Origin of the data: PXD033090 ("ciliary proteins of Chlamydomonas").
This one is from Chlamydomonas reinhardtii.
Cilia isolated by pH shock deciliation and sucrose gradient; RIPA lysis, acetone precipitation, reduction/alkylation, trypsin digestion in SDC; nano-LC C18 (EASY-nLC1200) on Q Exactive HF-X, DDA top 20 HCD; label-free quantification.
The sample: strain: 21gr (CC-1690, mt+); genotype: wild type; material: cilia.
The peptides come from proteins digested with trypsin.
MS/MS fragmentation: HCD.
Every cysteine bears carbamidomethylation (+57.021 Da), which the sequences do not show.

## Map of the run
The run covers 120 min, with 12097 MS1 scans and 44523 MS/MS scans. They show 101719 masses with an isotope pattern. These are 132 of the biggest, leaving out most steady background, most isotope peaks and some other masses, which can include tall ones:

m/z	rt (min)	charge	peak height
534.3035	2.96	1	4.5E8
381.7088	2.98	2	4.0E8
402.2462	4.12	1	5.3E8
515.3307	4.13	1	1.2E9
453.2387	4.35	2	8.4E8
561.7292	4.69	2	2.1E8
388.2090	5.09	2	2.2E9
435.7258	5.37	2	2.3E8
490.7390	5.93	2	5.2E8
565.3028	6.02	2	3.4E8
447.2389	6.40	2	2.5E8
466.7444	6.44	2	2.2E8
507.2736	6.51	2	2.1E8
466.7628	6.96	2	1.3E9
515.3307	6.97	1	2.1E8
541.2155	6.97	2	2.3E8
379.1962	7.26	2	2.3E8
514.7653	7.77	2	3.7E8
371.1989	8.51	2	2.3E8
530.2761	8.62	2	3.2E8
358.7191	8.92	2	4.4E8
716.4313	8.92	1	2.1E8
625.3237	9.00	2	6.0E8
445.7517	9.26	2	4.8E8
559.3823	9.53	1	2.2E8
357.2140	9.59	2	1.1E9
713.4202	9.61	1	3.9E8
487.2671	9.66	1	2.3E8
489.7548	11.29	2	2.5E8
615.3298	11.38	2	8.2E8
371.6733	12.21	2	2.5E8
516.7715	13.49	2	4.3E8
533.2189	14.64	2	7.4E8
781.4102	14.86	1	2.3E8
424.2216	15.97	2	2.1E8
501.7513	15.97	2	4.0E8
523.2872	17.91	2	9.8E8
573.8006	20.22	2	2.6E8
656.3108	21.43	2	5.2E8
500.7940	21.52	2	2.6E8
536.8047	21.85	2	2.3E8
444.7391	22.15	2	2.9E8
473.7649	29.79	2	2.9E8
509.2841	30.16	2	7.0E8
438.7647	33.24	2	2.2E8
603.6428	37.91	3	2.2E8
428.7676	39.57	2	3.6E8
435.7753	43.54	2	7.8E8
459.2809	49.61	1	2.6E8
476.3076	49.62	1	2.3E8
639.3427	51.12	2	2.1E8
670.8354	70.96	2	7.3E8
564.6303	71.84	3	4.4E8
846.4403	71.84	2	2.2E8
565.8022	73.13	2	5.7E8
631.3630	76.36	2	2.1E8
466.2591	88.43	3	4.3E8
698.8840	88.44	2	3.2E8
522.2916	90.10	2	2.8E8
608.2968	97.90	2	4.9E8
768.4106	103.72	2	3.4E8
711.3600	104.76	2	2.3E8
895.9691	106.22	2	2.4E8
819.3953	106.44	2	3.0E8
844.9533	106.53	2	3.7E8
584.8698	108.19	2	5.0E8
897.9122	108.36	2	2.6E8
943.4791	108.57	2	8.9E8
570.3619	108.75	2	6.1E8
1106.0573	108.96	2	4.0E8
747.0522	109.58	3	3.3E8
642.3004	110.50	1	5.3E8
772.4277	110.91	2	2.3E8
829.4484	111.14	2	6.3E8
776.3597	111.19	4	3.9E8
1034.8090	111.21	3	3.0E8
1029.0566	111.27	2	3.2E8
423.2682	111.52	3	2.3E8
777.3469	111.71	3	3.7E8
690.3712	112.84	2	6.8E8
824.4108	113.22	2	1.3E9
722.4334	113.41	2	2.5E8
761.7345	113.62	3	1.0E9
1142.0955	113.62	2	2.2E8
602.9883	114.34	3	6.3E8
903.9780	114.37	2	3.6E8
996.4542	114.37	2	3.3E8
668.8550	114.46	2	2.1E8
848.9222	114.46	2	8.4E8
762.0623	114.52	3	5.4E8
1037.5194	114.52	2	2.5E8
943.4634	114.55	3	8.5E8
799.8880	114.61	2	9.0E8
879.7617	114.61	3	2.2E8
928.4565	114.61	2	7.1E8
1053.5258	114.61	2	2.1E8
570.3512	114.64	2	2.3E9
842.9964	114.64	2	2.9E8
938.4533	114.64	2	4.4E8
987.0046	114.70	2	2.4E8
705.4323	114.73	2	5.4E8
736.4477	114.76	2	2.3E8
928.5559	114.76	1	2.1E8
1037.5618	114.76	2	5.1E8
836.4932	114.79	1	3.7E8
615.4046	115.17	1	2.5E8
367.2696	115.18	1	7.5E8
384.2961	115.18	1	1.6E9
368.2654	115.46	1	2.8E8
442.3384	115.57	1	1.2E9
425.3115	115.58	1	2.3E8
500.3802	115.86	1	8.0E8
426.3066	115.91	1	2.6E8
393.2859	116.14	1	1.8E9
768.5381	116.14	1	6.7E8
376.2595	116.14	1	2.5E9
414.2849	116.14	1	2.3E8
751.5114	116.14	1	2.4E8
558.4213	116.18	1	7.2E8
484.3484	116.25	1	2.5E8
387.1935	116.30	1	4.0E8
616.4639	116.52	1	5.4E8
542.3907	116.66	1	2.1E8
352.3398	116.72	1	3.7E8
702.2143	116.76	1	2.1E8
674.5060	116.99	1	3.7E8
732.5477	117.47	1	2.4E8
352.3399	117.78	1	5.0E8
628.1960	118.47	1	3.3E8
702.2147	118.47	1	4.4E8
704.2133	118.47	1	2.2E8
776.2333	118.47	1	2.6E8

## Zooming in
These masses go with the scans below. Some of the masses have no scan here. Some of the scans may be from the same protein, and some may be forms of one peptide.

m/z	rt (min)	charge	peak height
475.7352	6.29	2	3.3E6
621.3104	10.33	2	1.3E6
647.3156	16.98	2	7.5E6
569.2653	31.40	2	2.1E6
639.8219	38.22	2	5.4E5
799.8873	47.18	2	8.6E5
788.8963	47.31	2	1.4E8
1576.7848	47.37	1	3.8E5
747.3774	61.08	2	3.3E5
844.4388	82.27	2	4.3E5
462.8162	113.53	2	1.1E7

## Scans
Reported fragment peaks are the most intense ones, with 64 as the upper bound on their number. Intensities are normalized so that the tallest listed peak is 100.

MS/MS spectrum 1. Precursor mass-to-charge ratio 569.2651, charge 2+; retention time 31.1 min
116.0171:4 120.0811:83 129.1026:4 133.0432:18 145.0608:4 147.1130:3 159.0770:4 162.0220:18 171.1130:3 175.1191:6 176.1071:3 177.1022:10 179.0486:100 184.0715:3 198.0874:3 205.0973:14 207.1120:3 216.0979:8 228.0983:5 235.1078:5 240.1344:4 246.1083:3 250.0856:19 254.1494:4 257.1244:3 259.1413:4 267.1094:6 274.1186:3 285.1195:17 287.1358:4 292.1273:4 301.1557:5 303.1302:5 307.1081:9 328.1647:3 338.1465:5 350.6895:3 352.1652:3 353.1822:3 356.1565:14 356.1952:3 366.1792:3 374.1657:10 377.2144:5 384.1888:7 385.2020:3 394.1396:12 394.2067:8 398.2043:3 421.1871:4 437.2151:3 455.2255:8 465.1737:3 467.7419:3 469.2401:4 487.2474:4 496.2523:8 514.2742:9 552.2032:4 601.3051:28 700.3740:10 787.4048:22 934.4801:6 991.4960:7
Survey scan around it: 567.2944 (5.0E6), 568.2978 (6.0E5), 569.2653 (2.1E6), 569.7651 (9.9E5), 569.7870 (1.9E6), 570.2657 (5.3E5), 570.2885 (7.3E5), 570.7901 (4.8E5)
Leading candidate: GSGTVALSASGAC
Confidence: 98%
From: Uncharacterized protein (CHLRE_09g392867v5, A0A2K3DCH9)
Peak identities: 133.0432 (Imm-C(cam)) | 145.0608 (b2) | 179.0486 (y1) | 184.0715 (b3-H2O) | 198.0874 (internal ASG-H2O) | 216.0979 (internal ASG) | 228.0983 (internal SGT-H2O) | 246.1083 (internal SGT) | 250.0856 (y2) | 285.1195 (b4-H2O) | 287.1358 (internal ASGA) | 303.1302 (b4) | 307.1081 (y3) | 384.1888 (b5-H2O) | 394.1396 (y4) | 455.2255 (b6-H2O) | 465.1737 (y5) | 552.2032 (y6)

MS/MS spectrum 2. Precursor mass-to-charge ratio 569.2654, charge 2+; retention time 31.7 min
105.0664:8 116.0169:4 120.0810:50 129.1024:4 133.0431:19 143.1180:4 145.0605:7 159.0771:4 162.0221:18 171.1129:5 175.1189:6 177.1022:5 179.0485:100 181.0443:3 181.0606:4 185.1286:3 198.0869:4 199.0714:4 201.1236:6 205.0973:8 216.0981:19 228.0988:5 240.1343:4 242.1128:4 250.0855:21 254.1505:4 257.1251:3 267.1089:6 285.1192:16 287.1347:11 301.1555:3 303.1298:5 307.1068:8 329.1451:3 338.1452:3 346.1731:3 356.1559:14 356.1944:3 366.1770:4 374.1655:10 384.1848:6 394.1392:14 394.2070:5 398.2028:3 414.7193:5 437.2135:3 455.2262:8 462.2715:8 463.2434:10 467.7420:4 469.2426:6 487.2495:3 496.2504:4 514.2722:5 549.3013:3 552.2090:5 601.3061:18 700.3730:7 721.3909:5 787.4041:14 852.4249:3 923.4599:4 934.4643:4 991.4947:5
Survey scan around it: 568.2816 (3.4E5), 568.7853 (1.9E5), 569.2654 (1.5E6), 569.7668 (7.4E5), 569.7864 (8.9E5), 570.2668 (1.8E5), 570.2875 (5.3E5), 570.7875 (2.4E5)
The same precursor as scan 1. Recurring here: that scan's b2, b4, y1, y2, y3, y4 and y6.
Leading candidate: GSGTVALSASGAC
Confidence: 98%
From: Uncharacterized protein (CHLRE_09g392867v5, A0A2K3DCH9)
Peak identities: 133.0431 (Imm-C(cam)) | 145.0605 (b2) | 179.0485 (y1) | 198.0869 (internal ASG-H2O) | 216.0981 (internal ASG) | 250.0855 (y2) | 285.1192 (b4-H2O) | 287.1347 (internal ASGA) | 303.1298 (b4) | 307.1068 (y3) | 384.1848 (b5-H2O) | 394.1392 (y4) | 455.2262 (b6-H2O) | 552.2090 (y6)

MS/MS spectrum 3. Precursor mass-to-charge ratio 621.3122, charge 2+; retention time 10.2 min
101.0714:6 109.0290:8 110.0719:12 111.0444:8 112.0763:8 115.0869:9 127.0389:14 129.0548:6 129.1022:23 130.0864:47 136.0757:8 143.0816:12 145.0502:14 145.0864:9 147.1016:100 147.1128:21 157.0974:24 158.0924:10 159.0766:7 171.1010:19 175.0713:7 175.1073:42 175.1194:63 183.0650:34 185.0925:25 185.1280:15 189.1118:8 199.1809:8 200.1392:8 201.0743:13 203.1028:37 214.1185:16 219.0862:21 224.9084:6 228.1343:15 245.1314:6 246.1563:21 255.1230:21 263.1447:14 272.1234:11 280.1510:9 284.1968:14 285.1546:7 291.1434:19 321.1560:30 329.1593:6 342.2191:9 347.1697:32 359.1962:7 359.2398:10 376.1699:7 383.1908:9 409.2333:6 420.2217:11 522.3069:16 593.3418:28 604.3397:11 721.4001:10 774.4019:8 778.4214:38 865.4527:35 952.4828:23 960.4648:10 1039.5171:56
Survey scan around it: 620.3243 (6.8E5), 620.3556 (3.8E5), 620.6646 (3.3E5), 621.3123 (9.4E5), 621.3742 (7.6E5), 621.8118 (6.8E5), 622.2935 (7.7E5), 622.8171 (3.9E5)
Leading candidate: TTSSSGQAYIAR
Confidence: 99%
From: Uncharacterized protein (CHLRE_09g392867v5, A0A2K3DCH9)
Peak identities: 101.0714 (Imm-Q) | 136.0757 (Imm-Y) | 158.0924 (y1-NH3) | 175.1073 (a2) | 175.1194 (y1) | 185.0925 (b2-H2O) | 203.1028 (b2) | 246.1563 (y2) | 272.1234 (b3-H2O) | 359.2398 (y3) | 522.3069 (y4) | 593.3418 (y5) | 721.4001 (y6) | 778.4214 (y7) | 865.4527 (y8) | 952.4828 (y9) | 1039.5171 (y10)

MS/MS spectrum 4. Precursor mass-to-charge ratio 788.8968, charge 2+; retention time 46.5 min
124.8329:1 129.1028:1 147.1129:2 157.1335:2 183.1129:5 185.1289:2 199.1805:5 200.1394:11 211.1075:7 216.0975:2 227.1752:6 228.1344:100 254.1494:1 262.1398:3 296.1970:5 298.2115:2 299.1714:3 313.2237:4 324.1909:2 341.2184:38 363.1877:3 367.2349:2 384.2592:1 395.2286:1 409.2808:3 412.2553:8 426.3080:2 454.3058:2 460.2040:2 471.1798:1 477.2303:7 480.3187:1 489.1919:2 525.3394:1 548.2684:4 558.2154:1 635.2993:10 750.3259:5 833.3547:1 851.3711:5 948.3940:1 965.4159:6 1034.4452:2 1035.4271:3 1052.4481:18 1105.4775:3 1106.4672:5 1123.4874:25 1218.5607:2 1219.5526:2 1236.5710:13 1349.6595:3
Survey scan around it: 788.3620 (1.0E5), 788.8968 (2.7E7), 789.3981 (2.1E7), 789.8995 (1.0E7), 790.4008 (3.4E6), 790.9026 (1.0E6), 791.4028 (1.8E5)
Leading candidate: INILASNTDSANTDK
Confidence: 99%
From: Uncharacterized protein (CHLRE_09g392867v5, A0A2K3DCH9)
Peak identities: 129.1028 (y1-H2O) | 147.1129 (y1) | 157.1335 (internal LA-CO) | 185.1289 (internal LA) | 199.1805 (internal IL-CO) | 200.1394 (a2) | 211.1075 (b2-NH3) | 216.0975 (internal NT) | 227.1752 (internal IL) | 228.1344 (b2) | 262.1398 (y2) | 298.2115 (internal ILA) | 313.2237 (a3) | 324.1909 (b3-NH3) | 341.2184 (b3) | 363.1877 (y3) | 412.2553 (internal NILA) | 426.3080 (a4) | 454.3058 (b4) | 460.2040 (y4-NH3) | 477.2303 (y4) | 525.3394 (b5) | 548.2684 (y5) | 635.2993 (y6) | 750.3259 (y7) | 851.3711 (y8) | 948.3940 (y9-NH3) | 965.4159 (y9) | 1034.4452 (y10-H2O) | 1035.4271 (y10-NH3) | 1052.4481 (y10) | 1105.4775 (y11-H2O) | 1106.4672 (y11-NH3) | 1123.4874 (y11) | 1218.5607 (y12-H2O) | 1219.5526 (y12-NH3) | 1236.5710 (y12) | 1349.6595 (y13)

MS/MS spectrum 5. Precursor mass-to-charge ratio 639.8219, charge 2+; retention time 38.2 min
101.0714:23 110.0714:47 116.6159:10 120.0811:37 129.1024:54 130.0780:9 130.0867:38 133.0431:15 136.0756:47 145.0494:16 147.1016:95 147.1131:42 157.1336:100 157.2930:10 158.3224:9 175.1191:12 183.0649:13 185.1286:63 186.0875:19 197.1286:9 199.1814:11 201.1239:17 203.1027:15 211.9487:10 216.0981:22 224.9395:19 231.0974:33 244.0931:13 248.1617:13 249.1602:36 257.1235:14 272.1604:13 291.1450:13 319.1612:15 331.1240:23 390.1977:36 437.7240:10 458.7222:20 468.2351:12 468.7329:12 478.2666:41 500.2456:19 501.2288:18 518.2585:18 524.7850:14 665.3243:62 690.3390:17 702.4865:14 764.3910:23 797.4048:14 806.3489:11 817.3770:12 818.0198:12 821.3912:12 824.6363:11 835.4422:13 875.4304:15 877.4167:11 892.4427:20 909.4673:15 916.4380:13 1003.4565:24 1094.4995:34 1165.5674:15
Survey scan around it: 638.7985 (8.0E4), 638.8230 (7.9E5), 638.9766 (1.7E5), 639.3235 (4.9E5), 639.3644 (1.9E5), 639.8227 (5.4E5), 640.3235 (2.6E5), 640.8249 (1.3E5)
Leading candidate: LASDQVFQAGDK
Confidence: 99%
From: Uncharacterized protein (CHLRE_09g392867v5, A0A2K3DCH9)
Peak identities: 101.0714 (Imm-Q) | 120.0811 (Imm-F) | 129.1024 (y1-H2O) | 130.0867 (y1-NH3) | 147.1131 (y1) | 157.1336 (a2) | 185.1286 (b2) | 244.0931 (internal AGD) | 257.1235 (internal QAG) | 272.1604 (b3) | 319.1612 (y3) | 331.1240 (internal SDQ) | 390.1977 (y4) | 437.7240 (y8-H2O++) | 500.2456 (y5-H2O) | 501.2288 (y5-NH3) | 518.2585 (y5) | 665.3243 (y6) | 764.3910 (y7) | 875.4304 (y8-NH3) | 892.4427 (y8) | 1094.4995 (y10) | 1165.5674 (y11)

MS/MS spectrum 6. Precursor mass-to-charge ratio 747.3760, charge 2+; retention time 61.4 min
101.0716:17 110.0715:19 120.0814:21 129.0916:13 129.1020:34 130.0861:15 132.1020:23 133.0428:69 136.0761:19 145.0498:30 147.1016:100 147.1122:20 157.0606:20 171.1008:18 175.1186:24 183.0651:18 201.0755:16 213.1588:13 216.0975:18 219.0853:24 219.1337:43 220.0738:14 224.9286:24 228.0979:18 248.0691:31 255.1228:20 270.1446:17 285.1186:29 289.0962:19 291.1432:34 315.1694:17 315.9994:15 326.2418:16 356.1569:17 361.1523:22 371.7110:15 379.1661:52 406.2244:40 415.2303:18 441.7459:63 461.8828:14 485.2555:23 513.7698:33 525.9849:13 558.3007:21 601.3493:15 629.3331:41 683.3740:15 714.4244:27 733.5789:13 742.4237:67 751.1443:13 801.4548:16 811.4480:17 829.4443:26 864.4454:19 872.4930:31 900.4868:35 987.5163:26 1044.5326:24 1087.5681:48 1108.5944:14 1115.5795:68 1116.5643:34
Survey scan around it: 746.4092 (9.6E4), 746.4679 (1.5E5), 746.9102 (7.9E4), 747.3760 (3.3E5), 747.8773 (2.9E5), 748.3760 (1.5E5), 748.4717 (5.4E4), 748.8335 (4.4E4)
Leading candidate: RGSGTVALSASGACSL
Confidence: 99%
From: Uncharacterized protein (CHLRE_09g392867v5, A0A2K3DCH9)
Peak identities: 132.1020 (y1) | 133.0428 (Imm-C(cam)) | 216.0975 (internal ASG) | 219.1337 (y2) | 289.0962 (internal GAC) | 361.1523 (y3-H2O) | 371.7110 (b8++) | 379.1661 (y3) | 406.2244 (b9-H2O++) | 415.2303 (b9++) | 441.7459 (b10-H2O++) | 485.2555 (b11-H2O++) | 513.7698 (b12-H2O++) | 558.3007 (b6) | 629.3331 (b7) | 714.4244 (a8) | 742.4237 (b8) | 801.4548 (a9) | 811.4480 (b9-H2O) | 829.4443 (b9) | 872.4930 (a10) | 900.4868 (b10) | 987.5163 (b11) | 1044.5326 (b12) | 1115.5795 (b13)

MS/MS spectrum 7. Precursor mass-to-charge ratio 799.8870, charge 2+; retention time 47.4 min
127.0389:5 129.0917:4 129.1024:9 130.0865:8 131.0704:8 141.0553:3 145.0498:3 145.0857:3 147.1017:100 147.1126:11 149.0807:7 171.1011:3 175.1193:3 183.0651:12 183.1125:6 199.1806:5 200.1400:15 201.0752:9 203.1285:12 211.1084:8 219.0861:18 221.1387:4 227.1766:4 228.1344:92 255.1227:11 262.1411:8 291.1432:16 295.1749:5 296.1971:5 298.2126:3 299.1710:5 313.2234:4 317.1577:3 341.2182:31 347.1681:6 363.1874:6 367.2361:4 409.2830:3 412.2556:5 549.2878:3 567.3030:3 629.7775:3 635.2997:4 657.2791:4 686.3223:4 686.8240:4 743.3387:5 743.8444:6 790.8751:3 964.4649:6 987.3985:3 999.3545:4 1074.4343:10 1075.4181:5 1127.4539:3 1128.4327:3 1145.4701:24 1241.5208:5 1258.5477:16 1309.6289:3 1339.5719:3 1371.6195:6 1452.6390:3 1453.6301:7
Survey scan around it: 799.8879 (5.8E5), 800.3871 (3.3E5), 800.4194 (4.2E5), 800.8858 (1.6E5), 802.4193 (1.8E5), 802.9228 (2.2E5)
Against scan 4, this peptide measures about 21.98 Da heavier. The peaks in common include that scan's b2, b3, y1, y2, y3 and y6. Shifted by that mass: scan 4's y9 to 987.3985, y10 to 1074.4343, y11 to 1145.4701, y12 to 1258.5477, y13 to 1371.6195.
Leading candidate: INILASNTDSANTDK + a sodium ion in place of a proton (+21.982 Da) (site open)
Confidence: 90%
From: Uncharacterized protein (CHLRE_09g392867v5, A0A2K3DCH9)
Peak identities: 129.1024 (y1-H2O) | 130.0865 (y1-NH3) | 147.1126 (y1) | 199.1806 (internal IL-CO) | 200.1400 (a2) | 211.1084 (b2-NH3) | 227.1766 (internal IL) | 228.1344 (b2) | 262.1411 (y2) | 298.2126 (internal ILA) | 313.2234 (a3) | 341.2182 (b3) | 363.1874 (y3) | 412.2556 (internal NILA) | 629.7775 (y12++) | 635.2997 (y6) | 686.3223 (y13++) | 686.8240 (y13++ isotope) | 743.3387 (y14++) | 743.8444 (y14++ isotope) | 790.8751 (precursor-H2O++) | 964.4649 (b9) | 987.3985 (y9) | 1074.4343 (y10) | 1127.4539 (y11-H2O) | 1128.4327 (y11-NH3) | 1145.4701 (y11) | 1241.5208 (y12-NH3) | 1258.5477 (y12) | 1371.6195 (y13) | 1452.6390 (b14)

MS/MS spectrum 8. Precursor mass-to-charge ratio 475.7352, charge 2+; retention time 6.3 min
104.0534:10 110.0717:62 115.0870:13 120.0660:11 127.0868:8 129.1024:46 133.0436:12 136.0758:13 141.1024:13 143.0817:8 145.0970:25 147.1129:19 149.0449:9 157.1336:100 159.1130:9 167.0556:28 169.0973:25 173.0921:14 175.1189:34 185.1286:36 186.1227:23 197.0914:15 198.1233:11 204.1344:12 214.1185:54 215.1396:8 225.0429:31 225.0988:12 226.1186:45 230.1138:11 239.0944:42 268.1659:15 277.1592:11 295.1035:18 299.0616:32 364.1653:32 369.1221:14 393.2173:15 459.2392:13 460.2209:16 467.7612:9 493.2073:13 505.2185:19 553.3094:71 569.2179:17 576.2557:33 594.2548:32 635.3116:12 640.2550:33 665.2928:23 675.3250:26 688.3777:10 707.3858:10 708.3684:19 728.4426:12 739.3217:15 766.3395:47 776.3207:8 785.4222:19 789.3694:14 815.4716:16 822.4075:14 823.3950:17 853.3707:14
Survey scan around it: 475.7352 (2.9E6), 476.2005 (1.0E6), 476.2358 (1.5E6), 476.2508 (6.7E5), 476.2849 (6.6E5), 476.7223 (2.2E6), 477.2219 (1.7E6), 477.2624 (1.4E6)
Leading candidate: ALTATECGK
Confidence: 99%
From: Uncharacterized protein (CHLRE_09g392867v5, A0A2K3DCH9)
Peak identities: 129.1024 (y1-H2O) | 133.0436 (Imm-C(cam)) | 147.1129 (y1) | 157.1336 (a2) | 185.1286 (b2) | 186.1227 (y2-H2O) | 204.1344 (y2) | 268.1659 (b3-H2O) | 364.1653 (y3) | 493.2073 (y4) | 594.2548 (y5) | 665.2928 (y6) | 766.3395 (y7)

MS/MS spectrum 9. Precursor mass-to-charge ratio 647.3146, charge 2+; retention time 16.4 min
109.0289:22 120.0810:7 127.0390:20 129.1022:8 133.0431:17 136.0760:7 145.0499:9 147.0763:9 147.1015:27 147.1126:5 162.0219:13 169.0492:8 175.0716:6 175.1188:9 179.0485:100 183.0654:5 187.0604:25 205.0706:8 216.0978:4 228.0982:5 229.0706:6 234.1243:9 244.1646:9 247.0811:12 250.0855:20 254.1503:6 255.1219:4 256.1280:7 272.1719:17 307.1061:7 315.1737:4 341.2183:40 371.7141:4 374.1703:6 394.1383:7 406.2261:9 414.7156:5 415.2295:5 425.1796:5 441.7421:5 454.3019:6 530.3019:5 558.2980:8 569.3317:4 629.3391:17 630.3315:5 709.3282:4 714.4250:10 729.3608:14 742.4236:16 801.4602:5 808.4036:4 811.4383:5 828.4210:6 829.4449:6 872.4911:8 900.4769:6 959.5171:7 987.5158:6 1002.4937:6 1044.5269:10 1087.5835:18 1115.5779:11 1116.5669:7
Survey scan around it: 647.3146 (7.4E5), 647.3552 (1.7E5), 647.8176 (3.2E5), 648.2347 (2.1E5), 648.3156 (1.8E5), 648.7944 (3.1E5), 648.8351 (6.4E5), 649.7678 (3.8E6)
Against scan 2, the neutral mass is about 156.10 Da heavier. The peaks in common include that scan's y1, y2, y3 and y4.
Leading candidate: RGSGTVALSASGAC
Confidence: 99%
From: Uncharacterized protein (CHLRE_09g392867v5, A0A2K3DCH9)
Peak identities: 133.0431 (Imm-C(cam)) | 179.0485 (y1) | 216.0978 (internal ASG) | 250.0855 (y2) | 307.1061 (y3) | 315.1737 (b7++) | 371.7141 (b8++) | 394.1383 (y4) | 406.2261 (b9-H2O++) | 415.2295 (b9++) | 441.7421 (b10-H2O++) | 530.3019 (a6) | 558.2980 (b6) | 629.3391 (b7) | 714.4250 (a8) | 742.4236 (b8) | 801.4602 (a9) | 811.4383 (b9-H2O) | 829.4449 (b9) | 872.4911 (a10) | 900.4769 (b10) | 987.5158 (b11) | 1044.5269 (b12) | 1087.5835 (a13) | 1115.5779 (b13)

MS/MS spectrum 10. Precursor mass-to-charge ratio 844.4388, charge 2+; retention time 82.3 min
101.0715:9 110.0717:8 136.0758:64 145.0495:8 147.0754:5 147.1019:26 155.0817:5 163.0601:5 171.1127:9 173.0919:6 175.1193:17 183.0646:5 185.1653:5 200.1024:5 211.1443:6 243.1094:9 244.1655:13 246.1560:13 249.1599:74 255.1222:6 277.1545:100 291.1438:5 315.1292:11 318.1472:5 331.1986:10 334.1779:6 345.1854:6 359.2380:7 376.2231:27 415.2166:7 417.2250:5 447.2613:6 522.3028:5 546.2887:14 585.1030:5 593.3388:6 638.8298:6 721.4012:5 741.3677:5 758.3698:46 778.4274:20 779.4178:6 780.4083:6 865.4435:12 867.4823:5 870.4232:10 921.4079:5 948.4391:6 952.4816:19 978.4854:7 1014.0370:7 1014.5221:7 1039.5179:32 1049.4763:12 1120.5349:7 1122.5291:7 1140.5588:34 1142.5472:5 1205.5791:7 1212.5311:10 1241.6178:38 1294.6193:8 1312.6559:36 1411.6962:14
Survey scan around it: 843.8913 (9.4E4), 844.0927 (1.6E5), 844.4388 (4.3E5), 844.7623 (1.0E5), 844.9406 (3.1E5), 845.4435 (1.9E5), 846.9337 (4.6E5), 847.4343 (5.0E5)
Relative to scan 3, this peptide measures about 446.25 Da heavier. The peaks in common include scan 3's y3, y4, y5, y6, y7, y8, y9 and y10.
Leading candidate: YLVATTSSSGQAYIAR
Confidence: 99%
From: Uncharacterized protein (CHLRE_09g392867v5, A0A2K3DCH9)
Peak identities: 101.0715 (Imm-Q) | 136.0758 (Imm-Y) | 155.0817 (internal AT-H2O) | 171.1127 (internal VA) | 173.0919 (internal AT) | 175.1193 (y1) | 200.1024 (internal QA) | 246.1560 (y2) | 249.1599 (a2) | 277.1545 (b2) | 359.2380 (y3) | 376.2231 (b3) | 447.2613 (b4) | 522.3028 (y4) | 593.3388 (y5) | 721.4012 (y6) | 778.4274 (y7) | 865.4435 (y8) | 952.4816 (y9) | 1039.5179 (y10) | 1140.5588 (y11) | 1241.6178 (y12) | 1294.6193 (y13-H2O) | 1312.6559 (y13) | 1411.6962 (y14)

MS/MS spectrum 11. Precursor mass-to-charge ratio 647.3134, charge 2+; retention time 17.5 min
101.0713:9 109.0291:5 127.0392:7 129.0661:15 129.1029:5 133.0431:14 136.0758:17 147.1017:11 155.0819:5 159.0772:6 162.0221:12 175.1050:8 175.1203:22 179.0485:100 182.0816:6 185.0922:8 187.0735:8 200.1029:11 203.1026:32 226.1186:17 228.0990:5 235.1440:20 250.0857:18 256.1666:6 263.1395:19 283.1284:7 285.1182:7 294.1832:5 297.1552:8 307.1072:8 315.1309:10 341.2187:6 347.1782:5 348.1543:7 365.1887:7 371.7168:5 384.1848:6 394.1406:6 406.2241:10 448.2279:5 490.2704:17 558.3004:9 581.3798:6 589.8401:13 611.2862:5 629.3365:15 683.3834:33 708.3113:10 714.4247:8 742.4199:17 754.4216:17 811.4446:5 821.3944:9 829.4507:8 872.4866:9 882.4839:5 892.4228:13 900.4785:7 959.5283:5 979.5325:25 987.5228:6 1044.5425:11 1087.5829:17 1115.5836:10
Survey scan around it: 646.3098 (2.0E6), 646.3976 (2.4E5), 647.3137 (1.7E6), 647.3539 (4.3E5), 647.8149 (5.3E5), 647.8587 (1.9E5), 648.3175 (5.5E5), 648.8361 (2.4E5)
The same precursor as scan 9. The peaks in common include that scan's b9, b11, b12, b13, y1, y2, y3 and y4.
Leading candidate: RGSGTVALSASGAC
Confidence: 99%
From: Uncharacterized protein (CHLRE_09g392867v5, A0A2K3DCH9)
Peak identities: 133.0431 (Imm-C(cam)) | 179.0485 (y1) | 250.0857 (y2) | 307.1072 (y3) | 371.7168 (b8++) | 394.1406 (y4) | 406.2241 (b9-H2O++) | 558.3004 (b6) | 629.3365 (b7) | 714.4247 (a8) | 742.4199 (b8) | 811.4446 (b9-H2O) | 829.4507 (b9) | 882.4839 (b10-H2O) | 959.5283 (a11) | 987.5228 (b11) | 1044.5425 (b12) | 1087.5829 (a13) | 1115.5836 (b13)

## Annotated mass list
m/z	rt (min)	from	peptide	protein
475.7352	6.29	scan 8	ALTATECGK	Uncharacterized protein (A0A2K3DCH9)
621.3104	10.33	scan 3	TTSSSGQAYIAR	Uncharacterized protein (A0A2K3DCH9)
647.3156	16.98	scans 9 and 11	RGSGTVALSASGAC	Uncharacterized protein (A0A2K3DCH9)
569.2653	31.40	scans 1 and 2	GSGTVALSASGAC	Uncharacterized protein (A0A2K3DCH9)
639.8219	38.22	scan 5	LASDQVFQAGDK	Uncharacterized protein (A0A2K3DCH9)
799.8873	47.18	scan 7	INILASNTDSANTDK with a sodium ion in place of a proton (+21.982 Da); the site is not settled	Uncharacterized protein (A0A2K3DCH9)
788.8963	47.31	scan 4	INILASNTDSANTDK	Uncharacterized protein (A0A2K3DCH9)
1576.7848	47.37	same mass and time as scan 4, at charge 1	INILASNTDSANTDK	Uncharacterized protein (A0A2K3DCH9)
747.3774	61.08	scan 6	RGSGTVALSASGACSL	Uncharacterized protein (A0A2K3DCH9)
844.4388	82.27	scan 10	YLVATTSSSGQAYIAR	Uncharacterized protein (A0A2K3DCH9)
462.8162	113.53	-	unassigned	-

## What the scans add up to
- Scans 1, 2, 3, 4, 5, 6, 7, 8, 9, 10 and 11: 8 peptides of Uncharacterized protein (CHLRE_09g392867v5, A0A2K3DCH9). These scans cover residues 3239-3247, 3253-3268 and 3280-3322 of its 4389 residues.